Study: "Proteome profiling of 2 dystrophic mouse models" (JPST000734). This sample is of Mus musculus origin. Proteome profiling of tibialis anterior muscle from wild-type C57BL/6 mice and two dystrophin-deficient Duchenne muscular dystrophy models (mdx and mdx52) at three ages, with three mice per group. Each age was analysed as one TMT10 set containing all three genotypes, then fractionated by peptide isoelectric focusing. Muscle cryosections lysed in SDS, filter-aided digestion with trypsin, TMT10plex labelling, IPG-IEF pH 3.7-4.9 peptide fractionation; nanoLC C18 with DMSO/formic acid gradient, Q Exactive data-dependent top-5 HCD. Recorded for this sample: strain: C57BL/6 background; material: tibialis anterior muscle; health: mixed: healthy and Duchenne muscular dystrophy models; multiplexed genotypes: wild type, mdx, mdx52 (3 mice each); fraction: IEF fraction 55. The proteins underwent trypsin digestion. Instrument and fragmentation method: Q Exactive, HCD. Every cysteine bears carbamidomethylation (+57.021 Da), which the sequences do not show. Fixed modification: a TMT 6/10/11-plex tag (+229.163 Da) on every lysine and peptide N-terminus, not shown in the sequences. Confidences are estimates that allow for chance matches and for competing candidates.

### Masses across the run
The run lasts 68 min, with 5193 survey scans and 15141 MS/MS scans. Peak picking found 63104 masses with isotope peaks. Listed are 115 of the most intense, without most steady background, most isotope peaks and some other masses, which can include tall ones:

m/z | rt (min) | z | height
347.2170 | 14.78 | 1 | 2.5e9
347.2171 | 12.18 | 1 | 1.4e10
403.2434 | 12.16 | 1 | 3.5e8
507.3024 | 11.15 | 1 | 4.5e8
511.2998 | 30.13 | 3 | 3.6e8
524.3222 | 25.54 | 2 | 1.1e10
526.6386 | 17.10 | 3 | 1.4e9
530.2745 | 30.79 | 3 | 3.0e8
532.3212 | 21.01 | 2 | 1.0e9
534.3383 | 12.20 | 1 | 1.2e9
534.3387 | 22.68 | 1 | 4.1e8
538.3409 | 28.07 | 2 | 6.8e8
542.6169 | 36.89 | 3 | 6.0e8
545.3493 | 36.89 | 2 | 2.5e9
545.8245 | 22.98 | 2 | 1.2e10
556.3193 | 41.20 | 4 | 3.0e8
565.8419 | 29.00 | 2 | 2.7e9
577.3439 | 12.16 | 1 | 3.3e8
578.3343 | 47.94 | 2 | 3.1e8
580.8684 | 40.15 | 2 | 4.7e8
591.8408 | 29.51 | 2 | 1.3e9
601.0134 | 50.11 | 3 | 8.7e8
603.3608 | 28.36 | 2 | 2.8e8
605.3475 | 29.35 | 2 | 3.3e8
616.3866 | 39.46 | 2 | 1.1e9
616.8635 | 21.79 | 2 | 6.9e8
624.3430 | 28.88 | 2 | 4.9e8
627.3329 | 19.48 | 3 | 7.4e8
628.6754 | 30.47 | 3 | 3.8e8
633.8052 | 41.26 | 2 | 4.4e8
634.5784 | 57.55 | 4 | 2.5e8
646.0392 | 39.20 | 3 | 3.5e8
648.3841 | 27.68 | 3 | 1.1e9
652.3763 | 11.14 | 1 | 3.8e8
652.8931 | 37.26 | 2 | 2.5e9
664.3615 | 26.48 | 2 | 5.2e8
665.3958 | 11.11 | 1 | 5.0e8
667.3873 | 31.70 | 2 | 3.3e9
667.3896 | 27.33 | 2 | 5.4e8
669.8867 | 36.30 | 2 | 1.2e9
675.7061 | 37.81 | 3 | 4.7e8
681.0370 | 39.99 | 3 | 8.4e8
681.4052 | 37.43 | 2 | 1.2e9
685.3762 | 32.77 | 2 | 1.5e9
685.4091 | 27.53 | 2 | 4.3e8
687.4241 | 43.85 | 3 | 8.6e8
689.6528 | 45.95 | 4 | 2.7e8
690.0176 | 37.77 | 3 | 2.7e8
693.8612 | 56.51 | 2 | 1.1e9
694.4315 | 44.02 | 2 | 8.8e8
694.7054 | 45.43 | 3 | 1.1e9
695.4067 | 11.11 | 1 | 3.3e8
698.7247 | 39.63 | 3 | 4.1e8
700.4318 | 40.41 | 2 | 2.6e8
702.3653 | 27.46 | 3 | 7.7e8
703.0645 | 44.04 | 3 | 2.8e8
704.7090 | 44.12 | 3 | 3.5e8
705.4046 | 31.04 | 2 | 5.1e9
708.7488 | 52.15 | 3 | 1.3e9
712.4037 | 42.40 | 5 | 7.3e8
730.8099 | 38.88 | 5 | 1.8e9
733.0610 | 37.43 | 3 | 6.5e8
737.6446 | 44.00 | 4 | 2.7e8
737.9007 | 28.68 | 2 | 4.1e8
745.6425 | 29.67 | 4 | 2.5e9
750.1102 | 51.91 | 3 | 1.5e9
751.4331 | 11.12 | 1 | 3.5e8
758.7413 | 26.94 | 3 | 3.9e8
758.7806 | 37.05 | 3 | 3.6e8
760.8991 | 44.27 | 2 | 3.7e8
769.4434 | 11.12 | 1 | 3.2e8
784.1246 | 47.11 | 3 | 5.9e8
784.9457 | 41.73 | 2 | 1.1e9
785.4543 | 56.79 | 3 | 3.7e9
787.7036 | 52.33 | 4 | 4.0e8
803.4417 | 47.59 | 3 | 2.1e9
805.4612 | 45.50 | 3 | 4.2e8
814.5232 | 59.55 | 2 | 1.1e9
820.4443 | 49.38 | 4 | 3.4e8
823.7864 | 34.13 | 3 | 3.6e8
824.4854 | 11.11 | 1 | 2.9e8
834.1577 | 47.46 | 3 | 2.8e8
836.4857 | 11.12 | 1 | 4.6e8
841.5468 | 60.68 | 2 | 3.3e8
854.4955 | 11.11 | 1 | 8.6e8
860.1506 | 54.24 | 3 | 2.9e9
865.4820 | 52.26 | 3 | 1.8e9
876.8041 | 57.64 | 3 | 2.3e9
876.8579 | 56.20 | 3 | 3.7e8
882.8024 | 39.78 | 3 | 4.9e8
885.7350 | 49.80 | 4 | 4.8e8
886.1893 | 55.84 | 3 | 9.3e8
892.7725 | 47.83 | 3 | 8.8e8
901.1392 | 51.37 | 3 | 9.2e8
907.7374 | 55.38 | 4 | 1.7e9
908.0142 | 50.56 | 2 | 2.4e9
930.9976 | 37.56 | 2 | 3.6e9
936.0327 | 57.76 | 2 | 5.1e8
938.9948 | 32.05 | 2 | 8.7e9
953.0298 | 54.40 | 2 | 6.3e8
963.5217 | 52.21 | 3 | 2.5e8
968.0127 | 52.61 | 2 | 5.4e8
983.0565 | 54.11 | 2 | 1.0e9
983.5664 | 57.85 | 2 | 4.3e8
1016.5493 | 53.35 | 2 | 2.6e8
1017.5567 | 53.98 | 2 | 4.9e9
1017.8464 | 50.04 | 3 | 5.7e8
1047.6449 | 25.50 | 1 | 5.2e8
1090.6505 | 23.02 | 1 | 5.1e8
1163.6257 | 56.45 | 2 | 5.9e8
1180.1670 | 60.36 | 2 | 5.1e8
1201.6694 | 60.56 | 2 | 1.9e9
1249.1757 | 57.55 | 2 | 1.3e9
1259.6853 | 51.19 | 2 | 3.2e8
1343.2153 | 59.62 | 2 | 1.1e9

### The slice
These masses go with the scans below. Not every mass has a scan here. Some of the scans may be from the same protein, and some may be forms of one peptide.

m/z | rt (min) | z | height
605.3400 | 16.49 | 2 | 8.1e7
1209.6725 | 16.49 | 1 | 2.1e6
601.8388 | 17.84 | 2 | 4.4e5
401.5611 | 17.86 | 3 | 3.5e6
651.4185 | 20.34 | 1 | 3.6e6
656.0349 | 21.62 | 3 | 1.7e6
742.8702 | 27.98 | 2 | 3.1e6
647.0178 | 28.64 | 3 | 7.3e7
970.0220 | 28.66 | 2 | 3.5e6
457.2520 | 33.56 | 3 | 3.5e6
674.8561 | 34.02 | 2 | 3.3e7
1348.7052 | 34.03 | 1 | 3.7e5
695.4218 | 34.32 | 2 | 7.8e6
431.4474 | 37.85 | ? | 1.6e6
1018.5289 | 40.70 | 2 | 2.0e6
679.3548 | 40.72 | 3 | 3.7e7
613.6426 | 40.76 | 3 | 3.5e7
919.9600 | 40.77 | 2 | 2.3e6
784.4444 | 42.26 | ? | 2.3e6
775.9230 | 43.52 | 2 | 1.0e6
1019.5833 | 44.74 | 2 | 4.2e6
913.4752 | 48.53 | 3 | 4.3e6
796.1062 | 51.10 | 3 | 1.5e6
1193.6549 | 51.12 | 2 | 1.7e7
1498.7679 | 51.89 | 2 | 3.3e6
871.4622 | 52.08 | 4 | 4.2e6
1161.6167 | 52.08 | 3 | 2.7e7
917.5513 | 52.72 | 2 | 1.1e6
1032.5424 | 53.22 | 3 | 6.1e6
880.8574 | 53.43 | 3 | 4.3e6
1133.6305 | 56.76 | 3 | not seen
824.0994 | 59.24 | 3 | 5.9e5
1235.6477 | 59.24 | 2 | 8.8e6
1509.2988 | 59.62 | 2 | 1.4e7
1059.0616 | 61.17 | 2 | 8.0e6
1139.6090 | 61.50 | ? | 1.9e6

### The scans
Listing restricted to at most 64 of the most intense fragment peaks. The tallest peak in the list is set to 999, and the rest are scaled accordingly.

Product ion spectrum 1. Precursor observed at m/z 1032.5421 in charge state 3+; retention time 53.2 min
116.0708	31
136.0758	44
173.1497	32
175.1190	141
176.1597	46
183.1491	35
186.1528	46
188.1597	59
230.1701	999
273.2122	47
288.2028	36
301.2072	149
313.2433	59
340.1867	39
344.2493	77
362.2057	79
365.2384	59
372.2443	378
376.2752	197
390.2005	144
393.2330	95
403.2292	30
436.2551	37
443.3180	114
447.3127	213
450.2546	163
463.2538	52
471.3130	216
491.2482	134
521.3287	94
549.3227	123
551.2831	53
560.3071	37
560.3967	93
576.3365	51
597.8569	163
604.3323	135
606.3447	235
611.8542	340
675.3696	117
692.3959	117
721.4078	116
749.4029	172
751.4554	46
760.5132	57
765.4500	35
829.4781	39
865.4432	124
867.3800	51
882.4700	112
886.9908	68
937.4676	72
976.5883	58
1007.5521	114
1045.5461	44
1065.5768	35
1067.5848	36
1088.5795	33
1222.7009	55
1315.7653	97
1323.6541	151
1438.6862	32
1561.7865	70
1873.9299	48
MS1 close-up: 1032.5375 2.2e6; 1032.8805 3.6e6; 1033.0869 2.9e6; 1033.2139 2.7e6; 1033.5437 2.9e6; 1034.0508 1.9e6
Hits:
1. CTLAW(+3.99)KPPLQDGGSDITNYIVER | high, 90%
Annotation: imm. Y (136.0758); y1 (175.1190); intact tag (230.1701); a1 (362.2057); b1 (390.2005); y3 (403.2292); internal PPLQ (436.2551); a2 (463.2538); b2 (491.2482); internal PPLQD (551.2831); a3 (576.3365); b3 (604.3323); b6++ (611.8542); b4 (675.3696); b9++ (765.4500); b10++ (829.4781); b5 (865.4432); b11++ (886.9908); y17++ (937.4676); y8 (1007.5521); b6 (1222.7009); y12 (1323.6541); y13 (1438.6862); y17 (1873.9299)

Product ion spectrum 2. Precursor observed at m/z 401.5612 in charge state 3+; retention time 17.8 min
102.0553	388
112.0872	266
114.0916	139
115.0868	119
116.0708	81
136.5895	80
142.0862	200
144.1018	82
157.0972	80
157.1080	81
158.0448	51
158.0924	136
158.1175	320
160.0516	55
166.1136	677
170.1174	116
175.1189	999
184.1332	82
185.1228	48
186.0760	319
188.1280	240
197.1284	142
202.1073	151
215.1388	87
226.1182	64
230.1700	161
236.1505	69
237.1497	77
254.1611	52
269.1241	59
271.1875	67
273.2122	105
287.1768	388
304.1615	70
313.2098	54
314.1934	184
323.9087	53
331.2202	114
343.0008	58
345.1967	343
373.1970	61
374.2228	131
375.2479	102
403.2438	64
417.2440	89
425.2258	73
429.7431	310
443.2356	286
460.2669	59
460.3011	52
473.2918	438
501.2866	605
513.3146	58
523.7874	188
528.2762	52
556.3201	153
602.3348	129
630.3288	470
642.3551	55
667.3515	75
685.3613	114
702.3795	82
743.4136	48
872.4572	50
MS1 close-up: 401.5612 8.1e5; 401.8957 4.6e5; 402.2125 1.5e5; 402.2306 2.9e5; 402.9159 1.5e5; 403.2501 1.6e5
Hits:
1. DGVEIERR | very high, 99%
Annotation: imm. E (102.0553); imm. R-NH3 (112.0872); internal GV (157.0972); y1-H2O (157.1080); y1-NH3 (158.0924); y2++ (166.1136); y1 (175.1189); intact tag (230.1700); y4++ (287.1768); y2-H2O (313.2098); y2-NH3 (314.1934); y2 (331.2202); b1 (345.1967); a2 (374.2228); y7++ (429.7431); y3-NH3 (443.2356); y3 (460.2669); a3 (473.2918); b3 (501.2866); internal EIER (528.2762); y4-NH3 (556.3201); a4 (602.3348); b4 (630.3288); y5-NH3 (685.3613); b5 (743.4136); b6 (872.4572)

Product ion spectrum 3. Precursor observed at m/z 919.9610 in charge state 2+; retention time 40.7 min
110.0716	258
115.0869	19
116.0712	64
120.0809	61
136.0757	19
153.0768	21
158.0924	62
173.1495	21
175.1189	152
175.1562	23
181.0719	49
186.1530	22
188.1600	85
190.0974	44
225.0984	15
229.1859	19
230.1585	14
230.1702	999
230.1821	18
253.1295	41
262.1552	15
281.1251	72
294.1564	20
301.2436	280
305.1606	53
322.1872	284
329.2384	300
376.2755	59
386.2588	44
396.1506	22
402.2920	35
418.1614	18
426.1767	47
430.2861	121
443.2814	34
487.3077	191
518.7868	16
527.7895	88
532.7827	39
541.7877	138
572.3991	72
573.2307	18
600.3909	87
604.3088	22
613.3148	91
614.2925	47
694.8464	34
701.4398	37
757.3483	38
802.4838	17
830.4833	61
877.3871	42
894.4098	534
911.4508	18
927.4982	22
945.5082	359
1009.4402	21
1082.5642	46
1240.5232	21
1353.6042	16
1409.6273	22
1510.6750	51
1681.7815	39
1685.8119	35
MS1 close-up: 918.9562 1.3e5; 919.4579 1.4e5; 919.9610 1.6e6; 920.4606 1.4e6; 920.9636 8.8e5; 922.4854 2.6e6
Hits:
1. VTGLTEDHE(+14.02)YEFR | high, 90%
Annotation: imm. H (110.0716); imm. F (120.0809); imm. Y (136.0757); y1-NH3 (158.0924); y1 (175.1189); intact tag (230.1702); internal HE(+14.02)-CO (253.1295); internal HE(+14.02) (281.1251); a1 (301.2436); y2-NH3 (305.1606); y2 (322.1872); b1 (329.2384); internal DHE(+14.02) (396.1506); a2 (402.2920); b2 (430.2861); b3 (487.3077); b8-H2O++ (532.7827); b8++ (541.7877); a4 (572.3991); internal HE(+14.02)YE (573.2307); b4 (600.3909); b9-H2O++ (604.3088); b9++ (613.3148); y4 (614.2925); b10++ (694.8464); b5 (701.4398); y5 (757.3483); a6 (802.4838); b6 (830.4833); y6-NH3 (877.3871); y6 (894.4098); prec-NH3++ (911.4508); b7-H2O (927.4982); b7 (945.5082); y7 (1009.4402); b8 (1082.5642); y11 (1409.6273); y12 (1510.6750)

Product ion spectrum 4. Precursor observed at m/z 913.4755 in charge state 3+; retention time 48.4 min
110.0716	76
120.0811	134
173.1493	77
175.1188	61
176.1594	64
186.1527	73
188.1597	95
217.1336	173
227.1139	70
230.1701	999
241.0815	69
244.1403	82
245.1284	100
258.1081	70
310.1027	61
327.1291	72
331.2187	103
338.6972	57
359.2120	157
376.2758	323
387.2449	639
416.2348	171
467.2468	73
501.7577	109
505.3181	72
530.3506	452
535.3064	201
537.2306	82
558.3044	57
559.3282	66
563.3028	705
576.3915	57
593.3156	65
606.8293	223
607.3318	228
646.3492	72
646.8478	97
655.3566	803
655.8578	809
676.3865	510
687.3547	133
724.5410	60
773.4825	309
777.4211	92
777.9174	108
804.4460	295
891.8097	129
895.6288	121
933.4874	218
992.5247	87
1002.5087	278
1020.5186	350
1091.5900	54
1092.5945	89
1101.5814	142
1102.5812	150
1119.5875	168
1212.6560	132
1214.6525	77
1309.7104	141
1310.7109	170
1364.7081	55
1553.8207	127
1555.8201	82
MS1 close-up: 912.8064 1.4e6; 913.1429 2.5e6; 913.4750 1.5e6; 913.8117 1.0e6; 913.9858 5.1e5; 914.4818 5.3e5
Hits:
1. EGFLQESVPFPPM(+15.99)SGDSRPGK isolated at M+2 | high, 85%
2. EGFLQESVPFP(+15.99)PMSGDSRPGK isolated at M+2 | very low, 5%
3. EGFLQESVPFPP(+15.99)MSGDSRPGK isolated at M+2 | very low, 5%
Too few site-determining ions to place the modification firmly.
Annotation (best match): imm. F (120.0811); internal PF-CO (217.1336); intact tag (230.1701); internal SR (244.1403); internal PF (245.1284); internal QE (258.1081); a1 (331.2187); b1 (359.2120); y1 (376.2758); y5++ (387.2449); b2 (416.2348); y3 (530.3506); a3 (535.3064); b3 (563.3028); y11-CH4SO++ (655.3566); y11-CH4SO++ isotope (655.8578); b4 (676.3865); y11++ (687.3547); y5 (773.4825); b5 (804.4460); b6 (933.4874); a7 (992.5247); b7-H2O (1002.5087); b7 (1020.5186); a8 (1091.5900); a8 isotope (1092.5945); b8-H2O (1101.5814); b8-H2O isotope (1102.5812); b8 (1119.5875); y10-CH4SO (1212.6560); y11-CH4SO (1309.7104); y11-CH4SO isotope (1310.7109); y13-CH4SO (1553.8207)

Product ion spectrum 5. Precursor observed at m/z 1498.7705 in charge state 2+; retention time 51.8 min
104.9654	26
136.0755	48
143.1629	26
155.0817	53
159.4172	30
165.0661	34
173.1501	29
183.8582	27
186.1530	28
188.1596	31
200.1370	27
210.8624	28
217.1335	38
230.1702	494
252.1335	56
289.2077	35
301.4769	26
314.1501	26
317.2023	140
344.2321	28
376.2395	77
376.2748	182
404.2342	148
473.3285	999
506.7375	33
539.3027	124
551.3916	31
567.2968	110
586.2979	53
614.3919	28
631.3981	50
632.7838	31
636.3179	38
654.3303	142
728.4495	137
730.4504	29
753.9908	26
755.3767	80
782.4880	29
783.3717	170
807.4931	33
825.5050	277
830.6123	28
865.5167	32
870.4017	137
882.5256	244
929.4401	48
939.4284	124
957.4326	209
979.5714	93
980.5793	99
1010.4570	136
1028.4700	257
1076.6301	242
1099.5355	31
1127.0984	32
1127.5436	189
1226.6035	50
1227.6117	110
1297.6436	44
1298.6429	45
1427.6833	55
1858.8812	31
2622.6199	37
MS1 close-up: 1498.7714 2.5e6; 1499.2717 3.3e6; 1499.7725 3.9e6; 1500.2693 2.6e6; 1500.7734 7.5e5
Hits:
1. SSYSESSAVVAEYPFSPPGPPGTPK | very high, 99%
Annotation: imm. Y (136.0755); internal PG (155.0817); intact tag (230.1702); internal PPG (252.1335); a1 (289.2077); b1 (317.2023); a2 (376.2395); y1 (376.2748); b2 (404.2342); y2 (473.3285); a3 (539.3027); b3 (567.2968); y4 (631.3981); b4-H2O (636.3179); b4 (654.3303); y5 (728.4495); a5 (755.3767); b5 (783.3717); y6-H2O (807.4931); y6 (825.5050); b6 (870.4017); y7 (882.5256); a7 (929.4401); b7-H2O (939.4284); b7 (957.4326); y8 (979.5714); y8 isotope (980.5793); b8-H2O (1010.4570); b8 (1028.4700); y9 (1076.6301); b9 (1127.5436); b10 (1226.6035); b11 (1297.6436); b11 isotope (1298.6429)

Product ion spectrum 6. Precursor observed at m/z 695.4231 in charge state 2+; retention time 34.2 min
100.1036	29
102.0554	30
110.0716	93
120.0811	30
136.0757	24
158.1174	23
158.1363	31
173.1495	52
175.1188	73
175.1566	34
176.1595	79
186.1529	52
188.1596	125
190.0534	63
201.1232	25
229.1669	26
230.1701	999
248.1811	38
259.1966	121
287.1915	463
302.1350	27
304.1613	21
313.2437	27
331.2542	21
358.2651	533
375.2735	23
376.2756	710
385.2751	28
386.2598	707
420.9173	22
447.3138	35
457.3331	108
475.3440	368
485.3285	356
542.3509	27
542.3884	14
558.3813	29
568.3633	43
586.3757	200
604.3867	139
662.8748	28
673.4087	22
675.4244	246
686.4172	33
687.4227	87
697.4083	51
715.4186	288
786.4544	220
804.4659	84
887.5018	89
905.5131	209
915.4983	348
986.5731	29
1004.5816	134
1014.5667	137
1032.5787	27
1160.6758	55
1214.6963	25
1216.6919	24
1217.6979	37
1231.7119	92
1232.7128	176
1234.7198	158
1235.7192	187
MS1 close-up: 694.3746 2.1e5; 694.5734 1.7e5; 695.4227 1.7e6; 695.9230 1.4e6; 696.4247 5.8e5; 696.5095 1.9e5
Hits:
1. GVVTEAEVK | very high, 99%
Annotation: imm. E (102.0554); internal VT (201.1232); intact tag (230.1701); a1 (259.1966); b1 (287.1915); internal TEA (302.1350); a2 (358.2651); y1 (376.2756); b2 (386.2598); a3 (457.3331); y2 (475.3440); b3 (485.3285); a4 (558.3813); b4-H2O (568.3633); b4 (586.3757); y3 (604.3867); y4 (675.4244); prec-H2O++ (686.4172); a5 (687.4227); b5-H2O (697.4083); b5 (715.4186); b6 (786.4544); y5 (804.4659); y6-H2O (887.5018); y6 (905.5131); b7 (915.4983); y7-H2O (986.5731); y7 (1004.5816); b8 (1014.5667)

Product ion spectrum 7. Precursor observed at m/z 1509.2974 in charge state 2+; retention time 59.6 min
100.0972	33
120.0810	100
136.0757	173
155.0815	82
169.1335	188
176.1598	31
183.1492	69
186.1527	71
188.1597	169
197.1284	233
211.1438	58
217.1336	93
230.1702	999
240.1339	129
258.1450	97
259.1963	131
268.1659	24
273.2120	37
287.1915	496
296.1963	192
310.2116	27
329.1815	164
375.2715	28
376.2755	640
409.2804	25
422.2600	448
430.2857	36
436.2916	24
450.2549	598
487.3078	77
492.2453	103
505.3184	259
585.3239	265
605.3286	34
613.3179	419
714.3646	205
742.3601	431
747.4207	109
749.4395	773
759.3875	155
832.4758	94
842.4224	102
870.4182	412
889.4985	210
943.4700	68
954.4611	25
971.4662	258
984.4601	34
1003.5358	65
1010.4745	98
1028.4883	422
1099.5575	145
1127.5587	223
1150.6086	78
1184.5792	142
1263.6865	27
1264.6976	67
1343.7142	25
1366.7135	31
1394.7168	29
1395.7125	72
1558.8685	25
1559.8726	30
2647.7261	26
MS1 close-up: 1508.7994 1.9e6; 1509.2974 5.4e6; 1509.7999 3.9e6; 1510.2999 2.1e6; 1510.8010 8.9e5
Hits:
1. GYYEQTGVGPLPVVLFNGM(+15.99)PFEK isolated at M+1 | moderate, 80%
2. GYYEQTGVGPLPVVLFN(+0.98)GM(+15.99)PFEK | very low, 10%
3. GYYEQTGVGPLP(+15.99)VVLFNGMPFEK isolated at M+1 | very low, 5%
Annotation (best match): imm. F (120.0810); imm. Y (136.0757); internal GP (155.0815); internal PV-CO (169.1335); internal PL-CO (183.1492); internal PV (197.1284); internal PL (211.1438); intact tag (230.1702); internal TGV-H2O (240.1339); internal TGV (258.1450); a1 (259.1963); internal GPL (268.1659); b1 (287.1915); internal PVV (296.1963); internal LPV (310.2116); y1 (376.2755); internal LPVV (409.2804); a2 (422.2600); b2 (450.2549); y2-H2O (487.3078); y2 (505.3184); a3 (585.3239); b3 (613.3179); a4 (714.3646); b4 (742.3601); y4 (749.4395); y5-CH4SO (832.4758); a5 (842.4224); b5 (870.4182); y6-CH4SO (889.4985); a6 (943.4700); b6 (971.4662); y7-CH4SO (1003.5358); b7-H2O (1010.4745); b7 (1028.4883); a8 (1099.5575); b8 (1127.5587); y8-CH4SO (1150.6086); b9 (1184.5792); y9-CH4SO (1263.6865); y9-CH4SO isotope (1264.6976); a11 (1366.7135); b11 (1394.7168); b11 isotope (1395.7125)

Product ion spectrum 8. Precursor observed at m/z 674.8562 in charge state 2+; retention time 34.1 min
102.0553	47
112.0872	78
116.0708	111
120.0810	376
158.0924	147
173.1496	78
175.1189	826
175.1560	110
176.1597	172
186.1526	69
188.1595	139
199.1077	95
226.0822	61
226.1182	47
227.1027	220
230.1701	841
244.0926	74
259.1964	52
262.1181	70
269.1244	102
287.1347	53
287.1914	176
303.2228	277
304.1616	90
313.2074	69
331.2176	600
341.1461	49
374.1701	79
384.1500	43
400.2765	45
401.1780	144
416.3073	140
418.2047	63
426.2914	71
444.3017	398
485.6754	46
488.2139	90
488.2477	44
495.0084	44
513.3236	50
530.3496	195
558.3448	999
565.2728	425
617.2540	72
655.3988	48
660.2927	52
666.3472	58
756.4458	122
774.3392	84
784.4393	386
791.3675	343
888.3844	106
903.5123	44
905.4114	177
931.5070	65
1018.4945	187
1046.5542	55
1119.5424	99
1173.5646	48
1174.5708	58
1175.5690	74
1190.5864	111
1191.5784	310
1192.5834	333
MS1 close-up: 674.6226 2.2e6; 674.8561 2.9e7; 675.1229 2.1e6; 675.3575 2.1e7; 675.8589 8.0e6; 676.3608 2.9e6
Hits:
1. TLNPEFNER | very high, 99%
Annotation: imm. E (102.0553); imm. R-NH3 (112.0872); imm. F (120.0810); y1-NH3 (158.0924); y1 (175.1189); internal PE-CO (199.1077); internal NE-H2O (226.0822); internal PE (227.1027); intact tag (230.1701); internal NE (244.0926); internal FN (262.1181); y2-NH3 (287.1347); a1 (303.2228); y2 (304.1616); b1 (331.2176); internal NPE (341.1461); internal PEF (374.1701); y3-NH3 (401.1780); a2 (416.3073); y3 (418.2047); b2-H2O (426.2914); b2 (444.3017); internal NPEF (488.2139); a3 (530.3496); b3 (558.3448); y4 (565.2728); internal PEFNE (617.2540); b4 (655.3988); prec-NH3++ (666.3472); a5 (756.4458); y6-NH3 (774.3392); b5 (784.4393); y6 (791.3675); y7-NH3 (888.3844); a6 (903.5123); y7 (905.4114); b6 (931.5070); y8 (1018.4945)

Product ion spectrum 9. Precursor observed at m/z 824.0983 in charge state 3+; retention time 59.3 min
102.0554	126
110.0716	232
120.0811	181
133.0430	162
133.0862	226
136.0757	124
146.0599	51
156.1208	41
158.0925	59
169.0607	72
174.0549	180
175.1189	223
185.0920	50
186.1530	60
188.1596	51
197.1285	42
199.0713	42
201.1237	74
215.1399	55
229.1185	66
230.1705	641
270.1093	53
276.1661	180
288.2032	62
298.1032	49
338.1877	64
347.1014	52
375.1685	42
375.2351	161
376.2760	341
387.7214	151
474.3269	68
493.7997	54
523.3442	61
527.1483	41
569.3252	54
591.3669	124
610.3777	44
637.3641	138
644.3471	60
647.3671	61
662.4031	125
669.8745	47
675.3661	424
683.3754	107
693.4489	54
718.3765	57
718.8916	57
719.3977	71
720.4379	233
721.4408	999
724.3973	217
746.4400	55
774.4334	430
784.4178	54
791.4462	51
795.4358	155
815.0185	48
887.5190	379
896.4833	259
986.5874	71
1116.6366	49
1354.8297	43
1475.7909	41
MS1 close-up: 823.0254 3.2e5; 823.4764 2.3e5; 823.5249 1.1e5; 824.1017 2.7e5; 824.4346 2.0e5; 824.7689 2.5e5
Hits:
1. LNW(+31.99)VIVEGECLTASYVVTR | high, 85%
Annotation: imm. E (102.0554); imm. C(cam) (133.0430); imm. Y (136.0757); y1-NH3 (158.0925); y1 (175.1189); intact tag (230.1705); y2 (276.1661); internal GEC (347.1014); internal CLT (375.1685); y3 (375.2351); y5 (637.3641); a3 (647.3671); b3 (675.3661); y6 (724.3973); a4 (746.4400); b4 (774.4334); y7 (795.4358); b5 (887.5190); y8 (896.4833); b6 (986.5874)

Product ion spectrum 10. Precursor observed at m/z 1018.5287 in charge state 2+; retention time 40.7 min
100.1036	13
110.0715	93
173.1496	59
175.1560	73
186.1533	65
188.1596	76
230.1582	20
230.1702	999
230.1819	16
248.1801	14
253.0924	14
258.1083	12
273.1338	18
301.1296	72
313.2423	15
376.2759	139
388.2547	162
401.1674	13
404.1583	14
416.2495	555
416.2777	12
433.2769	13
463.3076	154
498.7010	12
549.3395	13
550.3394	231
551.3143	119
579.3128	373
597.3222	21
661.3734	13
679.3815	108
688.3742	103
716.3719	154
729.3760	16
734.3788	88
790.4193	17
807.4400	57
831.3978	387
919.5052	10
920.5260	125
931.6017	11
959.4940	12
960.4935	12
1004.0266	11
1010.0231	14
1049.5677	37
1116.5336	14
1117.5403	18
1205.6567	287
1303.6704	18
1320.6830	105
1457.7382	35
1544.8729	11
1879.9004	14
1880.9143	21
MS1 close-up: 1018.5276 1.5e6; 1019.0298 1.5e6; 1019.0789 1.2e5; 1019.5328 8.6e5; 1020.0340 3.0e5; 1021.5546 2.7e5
Hits:
1. WYHN(+0.98)GVELQESSK | very high, 99%
Annotation: imm. H (110.0715); intact tag (230.1702); internal HN(+0.98) (253.0924); internal QE (258.1083); internal YH-CO (273.1338); internal YH (301.1296); y1 (376.2759); a1 (388.2547); internal N(+0.98)GVE (401.1674); b1 (416.2495); y2 (463.3076); y3 (550.3394); a2 (551.3143); b2 (579.3128); y4-H2O (661.3734); y4 (679.3815); a3 (688.3742); b3 (716.3719); y11++ (729.3760); y5-NH3 (790.4193); y5 (807.4400); b4 (831.3978); y6 (920.5260); prec-NH3++ (1010.0231); y7 (1049.5677); b7 (1116.5336); b7 isotope (1117.5403); y9 (1205.6567); y10 (1320.6830); y11 (1457.7382)

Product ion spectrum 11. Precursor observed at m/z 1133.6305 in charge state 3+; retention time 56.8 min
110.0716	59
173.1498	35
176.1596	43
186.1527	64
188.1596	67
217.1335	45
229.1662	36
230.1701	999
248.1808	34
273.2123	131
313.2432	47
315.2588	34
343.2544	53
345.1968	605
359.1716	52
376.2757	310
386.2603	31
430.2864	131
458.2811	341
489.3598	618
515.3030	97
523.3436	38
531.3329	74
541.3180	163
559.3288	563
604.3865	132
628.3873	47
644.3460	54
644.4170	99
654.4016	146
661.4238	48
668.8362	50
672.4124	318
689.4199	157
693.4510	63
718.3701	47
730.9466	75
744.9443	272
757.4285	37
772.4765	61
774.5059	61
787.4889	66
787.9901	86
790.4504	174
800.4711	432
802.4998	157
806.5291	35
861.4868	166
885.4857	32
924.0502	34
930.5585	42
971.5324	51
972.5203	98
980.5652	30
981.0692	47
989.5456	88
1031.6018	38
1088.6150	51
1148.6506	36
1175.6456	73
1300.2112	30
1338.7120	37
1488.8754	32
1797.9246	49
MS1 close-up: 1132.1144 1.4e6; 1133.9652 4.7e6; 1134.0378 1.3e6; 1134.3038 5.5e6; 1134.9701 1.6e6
Hits:
1. DLTIQPSFKLPFNTYSVQAGEDLK | very high, 99%
Annotation: intact tag (230.1701); b1 (345.1968); internal PFN (359.1716); y1 (376.2757); a2 (430.2864); b2 (458.2811); y2 (489.3598); a3 (531.3329); b3-H2O (541.3180); b3 (559.3288); y3 (604.3865); a4 (644.4170); b4-H2O (654.4016); b4 (672.4124); internal PSFK (689.4199); b9++ (744.9443); a5 (772.4765); y5 (790.4504); b5 (800.4711); internal PSFKL (802.4998); y6 (861.4868); y7-H2O (971.5324); y7-NH3 (972.5203); b13++ (980.5652); b13++ isotope (981.0692); y7 (989.5456); y8 (1088.6150); y9 (1175.6456); y19++ (1300.2112); y10 (1338.7120); b9 (1488.8754); y14 (1797.9246)

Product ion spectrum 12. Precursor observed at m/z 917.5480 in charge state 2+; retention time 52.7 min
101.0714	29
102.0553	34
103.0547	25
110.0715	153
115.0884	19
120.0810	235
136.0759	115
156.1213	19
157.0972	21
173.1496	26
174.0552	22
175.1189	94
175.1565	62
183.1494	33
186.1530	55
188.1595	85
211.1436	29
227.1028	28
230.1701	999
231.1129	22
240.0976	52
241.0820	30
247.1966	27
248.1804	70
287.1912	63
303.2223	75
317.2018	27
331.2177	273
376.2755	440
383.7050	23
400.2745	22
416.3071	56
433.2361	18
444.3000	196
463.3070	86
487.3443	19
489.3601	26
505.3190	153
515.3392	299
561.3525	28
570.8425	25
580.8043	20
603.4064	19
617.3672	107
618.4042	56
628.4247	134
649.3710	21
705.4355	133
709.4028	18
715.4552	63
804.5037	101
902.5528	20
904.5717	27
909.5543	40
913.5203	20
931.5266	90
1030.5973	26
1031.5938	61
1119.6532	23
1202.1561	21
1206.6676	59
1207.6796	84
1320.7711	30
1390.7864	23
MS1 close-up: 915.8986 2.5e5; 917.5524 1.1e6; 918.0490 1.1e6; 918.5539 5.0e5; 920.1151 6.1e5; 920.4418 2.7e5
Hits:
1. TIALSSEVVSLEK | very high, 99%
Annotation: imm. E (102.0553); intact tag (230.1701); a1 (303.2223); b1 (331.2177); y1 (376.2755); a2 (416.3071); b2 (444.3000); a3 (487.3443); y2 (505.3190); b3 (515.3392); y3 (618.4042); b4 (628.4247); y4 (705.4355); b5 (715.4552); y5 (804.5037); b7-H2O (913.5203); b7 (931.5266); b8 (1030.5973); y8 (1119.6532); y9 (1206.6676); y9 isotope (1207.6796); y11 (1390.7864)

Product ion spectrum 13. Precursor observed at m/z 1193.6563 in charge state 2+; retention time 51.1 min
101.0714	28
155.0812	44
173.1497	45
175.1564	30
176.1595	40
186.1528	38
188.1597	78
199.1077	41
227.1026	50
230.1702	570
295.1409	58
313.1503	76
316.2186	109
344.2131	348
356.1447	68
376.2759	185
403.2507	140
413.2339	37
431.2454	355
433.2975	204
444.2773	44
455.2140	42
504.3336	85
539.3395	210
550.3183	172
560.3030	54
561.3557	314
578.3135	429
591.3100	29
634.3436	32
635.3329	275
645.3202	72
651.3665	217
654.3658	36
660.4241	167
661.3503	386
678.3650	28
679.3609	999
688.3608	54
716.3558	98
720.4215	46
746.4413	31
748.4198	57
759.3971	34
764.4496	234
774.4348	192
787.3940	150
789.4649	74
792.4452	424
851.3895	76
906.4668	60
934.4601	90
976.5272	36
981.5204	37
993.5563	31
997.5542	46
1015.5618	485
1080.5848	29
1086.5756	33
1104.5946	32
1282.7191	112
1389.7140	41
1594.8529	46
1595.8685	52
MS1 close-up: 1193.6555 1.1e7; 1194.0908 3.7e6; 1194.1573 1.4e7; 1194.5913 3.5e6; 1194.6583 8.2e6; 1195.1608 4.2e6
Hits:
1. NSFTIPSQPGIPEEVGAGK | very high, 99%
Annotation: imm. Q (101.0714); internal PG (155.0812); internal PE-CO (199.1077); internal PE (227.1026); intact tag (230.1702); internal PSQ-H2O (295.1409); internal PSQ (313.1503); a1 (316.2186); b1 (344.2131); internal PEE (356.1447); y1 (376.2759); a2 (403.2507); b2-H2O (413.2339); b2 (431.2454); y2 (433.2975); internal PEEV (455.2140); y3 (504.3336); a3 (550.3183); b3-H2O (560.3030); y4 (561.3557); b3 (578.3135); a4 (651.3665); y5 (660.4241); b4-H2O (661.3503); b4 (679.3609); a5 (764.4496); b5-H2O (774.4348); y6 (789.4649); b5 (792.4452); b7 (976.5272); y8-H2O (997.5542); y8 (1015.5618); b8-H2O (1086.5756); b8 (1104.5946); y11 (1282.7191); y14 (1594.8529); y14 isotope (1595.8685)

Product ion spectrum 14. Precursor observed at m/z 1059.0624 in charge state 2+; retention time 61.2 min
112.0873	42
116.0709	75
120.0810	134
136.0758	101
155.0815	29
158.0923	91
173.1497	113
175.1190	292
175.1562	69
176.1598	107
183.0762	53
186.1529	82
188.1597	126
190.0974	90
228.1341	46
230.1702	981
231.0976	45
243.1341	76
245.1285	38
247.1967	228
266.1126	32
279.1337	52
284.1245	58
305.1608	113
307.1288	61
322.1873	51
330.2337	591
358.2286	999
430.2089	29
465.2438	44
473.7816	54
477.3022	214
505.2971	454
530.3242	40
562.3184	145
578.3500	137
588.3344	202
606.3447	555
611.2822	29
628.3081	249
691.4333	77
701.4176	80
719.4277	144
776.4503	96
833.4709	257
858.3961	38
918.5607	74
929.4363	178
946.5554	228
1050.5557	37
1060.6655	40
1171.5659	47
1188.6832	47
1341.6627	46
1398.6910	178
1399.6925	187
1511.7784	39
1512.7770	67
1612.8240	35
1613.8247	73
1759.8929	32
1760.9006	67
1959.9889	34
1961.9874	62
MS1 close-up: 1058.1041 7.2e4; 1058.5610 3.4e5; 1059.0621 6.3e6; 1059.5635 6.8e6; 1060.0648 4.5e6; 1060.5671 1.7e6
Hits:
1. QFTIGGLLEATEYE(+14.02)FR | high, 90%
Annotation: imm. R-NH3 (112.0873); imm. F (120.0810); imm. Y (136.0758); y1-NH3 (158.0923); y1 (175.1190); internal IGG (228.1341); intact tag (230.1702); internal TE (231.0976); internal LE (243.1341); internal YE(+14.02)-CO (279.1337); y2-NH3 (305.1608); internal YE(+14.02) (307.1288); y2 (322.1873); a1 (330.2337); b1 (358.2286); y3 (465.2438); a2 (477.3022); b2 (505.2971); a3 (578.3500); b3-H2O (588.3344); b3 (606.3447); y4-NH3 (611.2822); y4 (628.3081); a4 (691.4333); b4-H2O (701.4176); b4 (719.4277); b5 (776.4503); b6 (833.4709); y6 (858.3961); a7 (918.5607); y7 (929.4363); b7 (946.5554); prec-NH3++ (1050.5557); y9 (1171.5659); b9 (1188.6832); y11 (1341.6627); y12 (1398.6910); y12 isotope (1399.6925); y13 (1511.7784); y13 isotope (1512.7770); y14 (1612.8240); y15 (1759.8929)

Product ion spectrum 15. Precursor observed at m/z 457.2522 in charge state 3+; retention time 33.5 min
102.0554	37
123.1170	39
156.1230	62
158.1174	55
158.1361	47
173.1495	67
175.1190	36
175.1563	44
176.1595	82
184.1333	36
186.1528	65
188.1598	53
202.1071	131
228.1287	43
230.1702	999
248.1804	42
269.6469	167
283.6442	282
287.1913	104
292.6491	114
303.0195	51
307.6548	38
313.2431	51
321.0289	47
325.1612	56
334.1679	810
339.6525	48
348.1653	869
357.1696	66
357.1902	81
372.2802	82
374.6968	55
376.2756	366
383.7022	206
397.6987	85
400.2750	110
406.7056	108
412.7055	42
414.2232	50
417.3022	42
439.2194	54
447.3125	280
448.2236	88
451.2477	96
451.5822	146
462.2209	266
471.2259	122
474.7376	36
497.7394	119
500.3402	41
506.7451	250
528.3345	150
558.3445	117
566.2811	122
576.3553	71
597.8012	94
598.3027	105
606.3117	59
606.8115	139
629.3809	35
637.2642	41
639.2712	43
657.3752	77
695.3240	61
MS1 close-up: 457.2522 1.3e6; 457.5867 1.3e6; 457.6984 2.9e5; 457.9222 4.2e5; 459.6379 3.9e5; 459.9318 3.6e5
Hits:
1. GLQEVEAK with a calcium ion in place of two protons (+37.947 Da); the site is not settled | high, 90%
Annotation: imm. E (102.0554); intact tag (230.1702); b1 (287.1913); a2 (372.2802); y1 (376.2756); b2 (400.2750); y5-H2O++ (412.7055); y2 (447.3125); prec-H2O+++ (451.2477); prec-H2O+++ isotope (451.5822); a3 (500.3402); b3 (528.3345); y3-H2O (558.3445); y3 (576.3553); b4 (695.3240)

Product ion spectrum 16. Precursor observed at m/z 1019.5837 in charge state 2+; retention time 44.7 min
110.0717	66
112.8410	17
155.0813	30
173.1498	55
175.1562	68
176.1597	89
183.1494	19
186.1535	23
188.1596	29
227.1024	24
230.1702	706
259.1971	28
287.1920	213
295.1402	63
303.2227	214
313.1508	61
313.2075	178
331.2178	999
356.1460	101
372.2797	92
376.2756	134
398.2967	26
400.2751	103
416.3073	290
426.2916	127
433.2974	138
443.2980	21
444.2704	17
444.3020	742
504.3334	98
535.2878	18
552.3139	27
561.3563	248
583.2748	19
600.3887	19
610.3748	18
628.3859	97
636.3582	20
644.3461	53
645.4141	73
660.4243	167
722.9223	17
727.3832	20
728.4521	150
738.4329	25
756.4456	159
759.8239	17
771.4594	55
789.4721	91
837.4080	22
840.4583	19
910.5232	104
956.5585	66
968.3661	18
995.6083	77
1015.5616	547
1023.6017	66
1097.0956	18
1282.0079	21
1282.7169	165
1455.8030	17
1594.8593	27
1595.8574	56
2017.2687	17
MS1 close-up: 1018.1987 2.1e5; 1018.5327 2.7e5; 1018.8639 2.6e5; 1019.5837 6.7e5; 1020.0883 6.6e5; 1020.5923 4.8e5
Against scan 13, the neutral mass is about 348.15 Da lighter. The peaks in common include that scan's y2, y3, y4, y5, y6, y8, y11 and y14. Moved by the same mass: scan 13's b4 to 331.2178 (b1 here), b5 to 444.3020 (b2 here), b7 to 628.3859 (b4 here), b8 to 756.4456 (b5 here).
Hits:
1. TIPSQPGIPEEVGAGK | very high, 99%
Annotation: internal PG (155.0813); internal PE (227.1024); intact tag (230.1702); internal PSQ-H2O (295.1402); a1 (303.2227); internal PSQ (313.1508); b1 (331.2178); internal PEE (356.1460); y1 (376.2756); a2 (416.3073); b2-H2O (426.2916); y2 (433.2974); b2 (444.3020); y3 (504.3334); y4 (561.3563); internal PEEVGA (583.2748); a4 (600.3887); b4-H2O (610.3748); b4 (628.3859); y5 (660.4243); a5 (728.4521); b5-H2O (738.4329); b5 (756.4456); y6-H2O (771.4594); y6 (789.4721); b7 (910.5232); a8 (995.6083); y8 (1015.5616); b8 (1023.6017); y11 (1282.7169); y14 (1594.8593)

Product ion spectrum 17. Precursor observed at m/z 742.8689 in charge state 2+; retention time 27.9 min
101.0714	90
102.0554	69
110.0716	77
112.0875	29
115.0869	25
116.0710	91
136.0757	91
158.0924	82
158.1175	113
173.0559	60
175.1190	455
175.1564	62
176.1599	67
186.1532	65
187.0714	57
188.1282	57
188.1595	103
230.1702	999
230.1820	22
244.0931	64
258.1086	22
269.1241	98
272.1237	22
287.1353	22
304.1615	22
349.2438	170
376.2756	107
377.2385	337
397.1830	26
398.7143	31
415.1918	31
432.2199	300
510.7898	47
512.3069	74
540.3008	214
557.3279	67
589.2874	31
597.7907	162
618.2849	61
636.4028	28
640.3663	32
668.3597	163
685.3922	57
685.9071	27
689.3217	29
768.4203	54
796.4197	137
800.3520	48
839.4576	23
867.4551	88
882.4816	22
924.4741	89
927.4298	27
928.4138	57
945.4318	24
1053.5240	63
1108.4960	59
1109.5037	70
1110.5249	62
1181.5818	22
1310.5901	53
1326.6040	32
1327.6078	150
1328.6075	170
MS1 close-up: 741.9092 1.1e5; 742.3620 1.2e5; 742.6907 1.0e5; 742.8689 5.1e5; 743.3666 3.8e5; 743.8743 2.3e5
Hits:
1. FYQQAGEGAER | very high, 99%
Annotation: imm. Q (101.0714); imm. E (102.0554); imm. R-NH3 (112.0875); imm. Y (136.0757); y1-NH3 (158.0924); y1 (175.1190); internal GE (187.0714); intact tag (230.1702); internal GEG (244.0931); internal AGE (258.1086); y2-NH3 (287.1353); y2 (304.1615); a1 (349.2438); b1 (377.2385); y4-NH3 (415.1918); y4 (432.2199); a2 (512.3069); b2 (540.3008); y6 (618.2849); a3 (640.3663); b3 (668.3597); y7 (689.3217); a4 (768.4203); b4 (796.4197); y8-NH3 (800.3520); a5 (839.4576); b5 (867.4551); b6 (924.4741); y9-H2O (927.4298); y9-NH3 (928.4138); y9 (945.4318); b7 (1053.5240); y10 (1108.4960); y10 isotope (1109.5037); b9 (1181.5818)

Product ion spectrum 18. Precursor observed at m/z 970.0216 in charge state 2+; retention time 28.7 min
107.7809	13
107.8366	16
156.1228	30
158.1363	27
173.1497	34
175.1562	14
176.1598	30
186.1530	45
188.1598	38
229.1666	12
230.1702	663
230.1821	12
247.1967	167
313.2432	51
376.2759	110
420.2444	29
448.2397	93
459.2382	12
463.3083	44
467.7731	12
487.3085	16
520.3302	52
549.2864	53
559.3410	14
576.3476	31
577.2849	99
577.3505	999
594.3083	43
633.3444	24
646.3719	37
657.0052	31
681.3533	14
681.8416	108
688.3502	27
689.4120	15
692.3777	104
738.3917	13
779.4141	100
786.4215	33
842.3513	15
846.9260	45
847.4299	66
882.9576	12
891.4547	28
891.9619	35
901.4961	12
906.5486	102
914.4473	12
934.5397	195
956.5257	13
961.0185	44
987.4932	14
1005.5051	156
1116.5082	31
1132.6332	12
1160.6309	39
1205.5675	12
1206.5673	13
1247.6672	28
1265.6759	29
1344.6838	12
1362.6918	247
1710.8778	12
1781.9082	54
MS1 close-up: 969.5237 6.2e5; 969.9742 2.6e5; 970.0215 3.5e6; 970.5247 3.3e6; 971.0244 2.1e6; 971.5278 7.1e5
Hits:
1. W(+31.99)EKPESDGGSK | high, 90%
Annotation: intact tag (230.1702); y1 (376.2759); a1 (420.2444); b1 (448.2397); y2 (463.3083); internal EK (487.3085); y3 (520.3302); a2 (549.2864); y4-H2O (559.3410); b2 (577.2849); y4 (577.3505); y5 (692.3777); y6 (779.4141); a3 (906.5486); b3 (934.5397); prec-H2O++ (961.0185); y8-H2O (987.4932); y8 (1005.5051); a5 (1132.6332); b5 (1160.6309); b6 (1247.6672); b7-H2O (1344.6838); b7 (1362.6918)

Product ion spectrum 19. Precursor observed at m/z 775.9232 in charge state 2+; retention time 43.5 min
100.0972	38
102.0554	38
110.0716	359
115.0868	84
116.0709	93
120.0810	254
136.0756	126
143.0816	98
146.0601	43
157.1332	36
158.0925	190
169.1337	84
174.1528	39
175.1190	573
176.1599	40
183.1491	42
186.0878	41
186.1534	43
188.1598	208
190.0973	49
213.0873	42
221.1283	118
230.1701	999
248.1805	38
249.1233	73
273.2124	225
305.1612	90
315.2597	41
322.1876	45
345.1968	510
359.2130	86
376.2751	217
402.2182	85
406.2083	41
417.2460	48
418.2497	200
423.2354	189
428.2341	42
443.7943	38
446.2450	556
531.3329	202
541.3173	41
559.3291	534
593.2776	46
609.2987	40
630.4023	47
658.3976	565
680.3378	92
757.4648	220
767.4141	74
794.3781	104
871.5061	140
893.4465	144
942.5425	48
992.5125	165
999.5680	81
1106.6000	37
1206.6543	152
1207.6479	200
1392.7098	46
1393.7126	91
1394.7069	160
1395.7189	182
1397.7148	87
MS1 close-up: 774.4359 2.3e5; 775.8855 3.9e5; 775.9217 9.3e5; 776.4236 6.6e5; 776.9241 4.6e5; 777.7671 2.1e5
Hits:
1. DTIVVNAGETFR | very high, 99%
Annotation: imm. E (102.0554); imm. F (120.0810); y1-NH3 (158.0925); y1 (175.1190); internal NA (186.0878); internal TF-CO (221.1283); intact tag (230.1701); internal TF (249.1233); y2-NH3 (305.1612); y2 (322.1876); b1 (345.1968); y3-NH3 (406.2083); a2 (418.2497); y3 (423.2354); b2-H2O (428.2341); b2 (446.2450); a3 (531.3329); b3-H2O (541.3173); b3 (559.3291); y5 (609.2987); a4 (630.4023); b4 (658.3976); y6 (680.3378); b5 (757.4648); prec-NH3++ (767.4141); y7 (794.3781); b6 (871.5061); y8 (893.4465); b7 (942.5425); y9 (992.5125); b8 (999.5680); y11 (1206.6543); y11 isotope (1207.6479)

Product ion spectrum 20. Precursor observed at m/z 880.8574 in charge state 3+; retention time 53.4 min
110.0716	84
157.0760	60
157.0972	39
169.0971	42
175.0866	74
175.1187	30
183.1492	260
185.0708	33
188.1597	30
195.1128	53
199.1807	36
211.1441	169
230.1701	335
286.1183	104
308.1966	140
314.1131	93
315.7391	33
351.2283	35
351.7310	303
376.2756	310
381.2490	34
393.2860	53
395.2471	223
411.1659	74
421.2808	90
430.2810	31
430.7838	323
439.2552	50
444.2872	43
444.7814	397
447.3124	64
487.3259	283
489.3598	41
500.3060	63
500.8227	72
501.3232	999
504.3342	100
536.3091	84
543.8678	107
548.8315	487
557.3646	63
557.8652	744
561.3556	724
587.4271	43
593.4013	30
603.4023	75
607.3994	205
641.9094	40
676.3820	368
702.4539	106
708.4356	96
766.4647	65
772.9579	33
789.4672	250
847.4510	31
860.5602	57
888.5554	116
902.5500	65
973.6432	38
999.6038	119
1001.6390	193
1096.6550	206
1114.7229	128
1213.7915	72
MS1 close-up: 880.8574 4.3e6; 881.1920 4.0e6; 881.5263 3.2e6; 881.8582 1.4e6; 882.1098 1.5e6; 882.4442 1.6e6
Hits:
1. KDSVLLVW(+15.99)EPPIIDGGAK | high, 90%
Annotation: internal PI-CO (183.1492); internal PP (195.1128); internal PI (211.1441); intact tag (230.1701); internal PPI (308.1966); b2++ (351.7310); y1 (376.2756); b3++ (395.2471); internal PPII (421.2808); internal PIID (439.2552); b4++ (444.7814); y2 (447.3124); y8++ (500.3060); b5++ (501.3232); y3 (504.3342); internal PPIID (536.3091); y9++ (548.8315); b6++ (557.8652); y4 (561.3556); b1 (587.4271); b7++ (607.3994); y5 (676.3820); b2 (702.4539); b8++ (708.4356); b9++ (772.9579); y6 (789.4672); a4 (860.5602); b4 (888.5554); y7 (902.5500); a5 (973.6432); y8 (999.6038); b5 (1001.6390); y9 (1096.6550); b6 (1114.7229); b7 (1213.7915)

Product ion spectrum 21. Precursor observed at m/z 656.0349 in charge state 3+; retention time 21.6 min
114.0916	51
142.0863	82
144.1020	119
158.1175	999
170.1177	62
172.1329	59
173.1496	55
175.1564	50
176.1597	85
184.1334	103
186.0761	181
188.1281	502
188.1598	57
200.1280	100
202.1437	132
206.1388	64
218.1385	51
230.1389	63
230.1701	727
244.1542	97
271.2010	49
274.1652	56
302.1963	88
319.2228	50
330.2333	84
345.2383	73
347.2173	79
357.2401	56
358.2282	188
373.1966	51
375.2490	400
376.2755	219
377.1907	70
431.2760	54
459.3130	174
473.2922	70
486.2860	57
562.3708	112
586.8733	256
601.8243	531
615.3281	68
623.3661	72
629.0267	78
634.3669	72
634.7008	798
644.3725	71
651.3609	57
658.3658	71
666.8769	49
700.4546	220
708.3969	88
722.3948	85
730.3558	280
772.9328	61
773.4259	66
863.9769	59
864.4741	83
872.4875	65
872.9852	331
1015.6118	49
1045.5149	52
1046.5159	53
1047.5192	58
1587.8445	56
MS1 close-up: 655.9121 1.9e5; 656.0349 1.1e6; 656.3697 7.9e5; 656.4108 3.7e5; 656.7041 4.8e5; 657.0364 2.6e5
Hits:
1. QQEDKDIQM(+15.99)K | very high, 99%
Annotation: intact tag (230.1701); a1 (330.2333); b1 (358.2282); y1 (376.2755); y2-CH4SO (459.3130); b2 (486.2860); b6++ (601.8243); b3 (615.3281); prec-CH4SO+++ (634.7008); b7++ (658.3658); y4-CH4SO (700.4546); b8++ (722.3948); b4 (730.3558)

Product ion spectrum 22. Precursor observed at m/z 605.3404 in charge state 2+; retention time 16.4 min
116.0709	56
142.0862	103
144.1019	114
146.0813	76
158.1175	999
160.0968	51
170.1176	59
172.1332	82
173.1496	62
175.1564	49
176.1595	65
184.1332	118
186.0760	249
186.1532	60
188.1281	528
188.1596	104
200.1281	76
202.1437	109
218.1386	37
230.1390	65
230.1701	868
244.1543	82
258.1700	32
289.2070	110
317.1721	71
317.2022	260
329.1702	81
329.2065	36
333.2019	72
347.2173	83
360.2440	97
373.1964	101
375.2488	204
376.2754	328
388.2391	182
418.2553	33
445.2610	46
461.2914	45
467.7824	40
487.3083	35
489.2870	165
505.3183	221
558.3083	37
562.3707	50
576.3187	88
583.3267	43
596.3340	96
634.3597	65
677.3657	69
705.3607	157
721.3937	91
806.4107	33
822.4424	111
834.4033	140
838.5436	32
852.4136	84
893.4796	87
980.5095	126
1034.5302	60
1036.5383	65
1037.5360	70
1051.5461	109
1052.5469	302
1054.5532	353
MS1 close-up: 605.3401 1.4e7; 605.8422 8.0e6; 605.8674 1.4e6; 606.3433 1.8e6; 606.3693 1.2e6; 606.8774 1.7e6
Hits:
1. SATSEEK | very high, 99%
Annotation: intact tag (230.1701); a1 (289.2070); b1 (317.2022); a2 (360.2440); y1 (376.2754); b2 (388.2391); a3 (461.2914); y2-H2O (487.3083); b3 (489.2870); y2 (505.3183); b4-H2O (558.3083); b4 (576.3187); prec-H2O++ (596.3340); y3 (634.3597); a5 (677.3657); b5 (705.3607); y4 (721.3937); a6 (806.4107); y5 (822.4424); b6 (834.4033); y6 (893.4796)

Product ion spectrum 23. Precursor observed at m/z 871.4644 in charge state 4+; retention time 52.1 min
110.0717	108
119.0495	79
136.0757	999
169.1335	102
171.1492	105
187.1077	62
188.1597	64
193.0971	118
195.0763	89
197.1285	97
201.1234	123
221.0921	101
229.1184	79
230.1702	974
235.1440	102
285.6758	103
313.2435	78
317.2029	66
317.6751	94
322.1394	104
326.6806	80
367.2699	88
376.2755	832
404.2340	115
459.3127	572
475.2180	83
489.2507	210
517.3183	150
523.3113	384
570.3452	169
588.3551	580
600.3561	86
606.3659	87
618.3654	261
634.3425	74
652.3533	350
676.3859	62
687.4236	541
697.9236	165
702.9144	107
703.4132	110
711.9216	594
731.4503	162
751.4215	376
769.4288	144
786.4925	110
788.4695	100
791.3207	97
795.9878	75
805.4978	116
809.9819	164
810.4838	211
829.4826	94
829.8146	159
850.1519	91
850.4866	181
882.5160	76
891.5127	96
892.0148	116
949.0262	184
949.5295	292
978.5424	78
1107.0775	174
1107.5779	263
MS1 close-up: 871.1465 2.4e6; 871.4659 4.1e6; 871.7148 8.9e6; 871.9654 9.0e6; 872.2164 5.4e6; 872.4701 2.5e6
Hits:
1. SSITLGW(+3.99)SKPVYDGGSDVTGYVVEM(+15.99)K | high, 90%
Annotation: imm. Y (136.0757); internal PV-CO (169.1335); internal GY-CO (193.0971); internal PV (197.1285); internal SI (201.1234); internal GY (221.0921); internal VE (229.1184); intact tag (230.1702); b1 (317.2029); y3-H2O++ (317.6751); internal TGY (322.1394); y3++ (326.6806); y1 (376.2755); b2 (404.2340); y2-CH4SO (459.3127); internal PVYD (475.2180); b3 (517.3183); y2 (523.3113); y3-CH4SO (588.3551); b4-H2O (600.3561); b4 (618.3654); y3-H2O (634.3425); y3 (652.3533); y4-CH4SO (687.4236); b9-H2O++ (702.9144); b9-NH3++ (703.4132); b9++ (711.9216); b5 (731.4503); y4 (751.4215); y5-CH4SO (786.4925); b6 (788.4695); b11++ (809.9819); b11++ isotope (810.4838); y5 (850.4866); b12-H2O++ (882.5160); b12++ (891.5127); b12++ isotope (892.0148); b13++ (949.0262); b13++ isotope (949.5295); b7 (978.5424); b17++ (1107.0775); b17++ isotope (1107.5779)

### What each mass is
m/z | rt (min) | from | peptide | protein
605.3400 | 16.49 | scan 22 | SATSEEK | Ttn (or a close relative)
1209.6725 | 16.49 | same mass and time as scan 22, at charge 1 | SATSEEK | Ttn (or a close relative)
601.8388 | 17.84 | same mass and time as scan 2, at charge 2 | DGVEIERR | Ttn
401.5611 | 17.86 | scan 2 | DGVEIERR | Ttn
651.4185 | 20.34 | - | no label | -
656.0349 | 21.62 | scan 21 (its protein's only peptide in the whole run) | QQEDKDIQM(+15.99)K | Dab2ip (rests on one peptide)
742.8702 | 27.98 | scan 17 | FYQQAGEGAER | Obscn
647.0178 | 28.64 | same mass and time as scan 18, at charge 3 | W(+31.99)EKPESDGGSK | Ttn
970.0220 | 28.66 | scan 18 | W(+31.99)EKPESDGGSK | Ttn
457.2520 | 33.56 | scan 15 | GLQEVEAK with a calcium ion in place of two protons (+37.947 Da) (unlocalised) | Obscn
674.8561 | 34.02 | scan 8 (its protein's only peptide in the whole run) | TLNPEFNER | Esyt1 (rests on one peptide)
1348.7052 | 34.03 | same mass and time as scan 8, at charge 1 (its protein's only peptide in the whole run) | TLNPEFNER | Esyt1 (rests on one peptide)
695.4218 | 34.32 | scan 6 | GVVTEAEVK | Obscn
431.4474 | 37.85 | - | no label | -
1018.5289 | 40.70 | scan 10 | WYHN(+0.98)GVELQESSK | Ttn
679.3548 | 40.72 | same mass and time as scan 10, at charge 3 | WYHN(+0.98)GVELQESSK | Ttn
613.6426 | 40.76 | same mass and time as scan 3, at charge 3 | VTGLTEDHE(+14.02)YEFR | Ttn
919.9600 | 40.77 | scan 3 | VTGLTEDHE(+14.02)YEFR | Ttn
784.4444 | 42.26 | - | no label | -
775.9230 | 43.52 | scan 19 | DTIVVNAGETFR | Ttn
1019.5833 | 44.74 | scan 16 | TIPSQPGIPEEVGAGK | Ttn
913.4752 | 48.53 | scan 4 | EGFLQESVPFPPM(+15.99)SGDSRPGK isolated at M+2 (site uncertain) | Obscn
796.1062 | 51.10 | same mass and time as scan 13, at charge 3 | NSFTIPSQPGIPEEVGAGK | Ttn
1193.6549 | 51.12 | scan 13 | NSFTIPSQPGIPEEVGAGK | Ttn
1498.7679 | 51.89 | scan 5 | SSYSESSAVVAEYPFSPPGPPGTPK | Ttn
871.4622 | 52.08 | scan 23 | SSITLGW(+3.99)SKPVYDGGSDVTGYVVEM(+15.99)K | Ttn
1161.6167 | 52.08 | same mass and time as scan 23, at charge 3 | SSITLGW(+3.99)SKPVYDGGSDVTGYVVEM(+15.99)K | Ttn
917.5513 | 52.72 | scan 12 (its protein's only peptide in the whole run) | TIALSSEVVSLEK | Popdc3 (rests on one peptide)
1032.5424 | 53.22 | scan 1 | CTLAW(+3.99)KPPLQDGGSDITNYIVER | Ttn
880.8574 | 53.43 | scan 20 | KDSVLLVW(+15.99)EPPIIDGGAK | Ttn
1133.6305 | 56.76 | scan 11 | DLTIQPSFKLPFNTYSVQAGEDLK | Ttn
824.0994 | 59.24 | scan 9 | LNW(+31.99)VIVEGECLTASYVVTR | Ttn
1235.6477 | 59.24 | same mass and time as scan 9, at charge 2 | LNW(+31.99)VIVEGECLTASYVVTR | Ttn
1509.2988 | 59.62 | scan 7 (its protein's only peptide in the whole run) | GYYEQTGVGPLPVVLFNGM(+15.99)PFEK isolated at M+1 (modification uncertain) | Uggt1 (rests on one peptide)
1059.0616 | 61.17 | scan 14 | QFTIGGLLEATEYE(+14.02)FR | Ttn
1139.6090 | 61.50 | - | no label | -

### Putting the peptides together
- Scans 1, 2, 3, 5, 9, 10, 11, 13, 14, 16, 18, 19, 20, 22 and 23: 15 peptides of Titin (Ttn, A2ASS6). These scans cover residues 24443-24465, 25422-25433, 25669-25681, 25918-25935, 26096-26119, 27105-27115, 27359-27383, 28970-28995, 29784-29791, 30974-30992, 31024-31042, 32278-32293, 34196-34208 and 34327-34333 of its 35213 residues. 1 of the peptides could also come from a close relative.
- Scans 4, 6, 15 and 17: 4 peptides of Obscurin (Obscn, A2AAJ9). These scans cover residues 2515-2522, 7505-7513, 7821-7831 and 7950-7970 of its 8886 residues.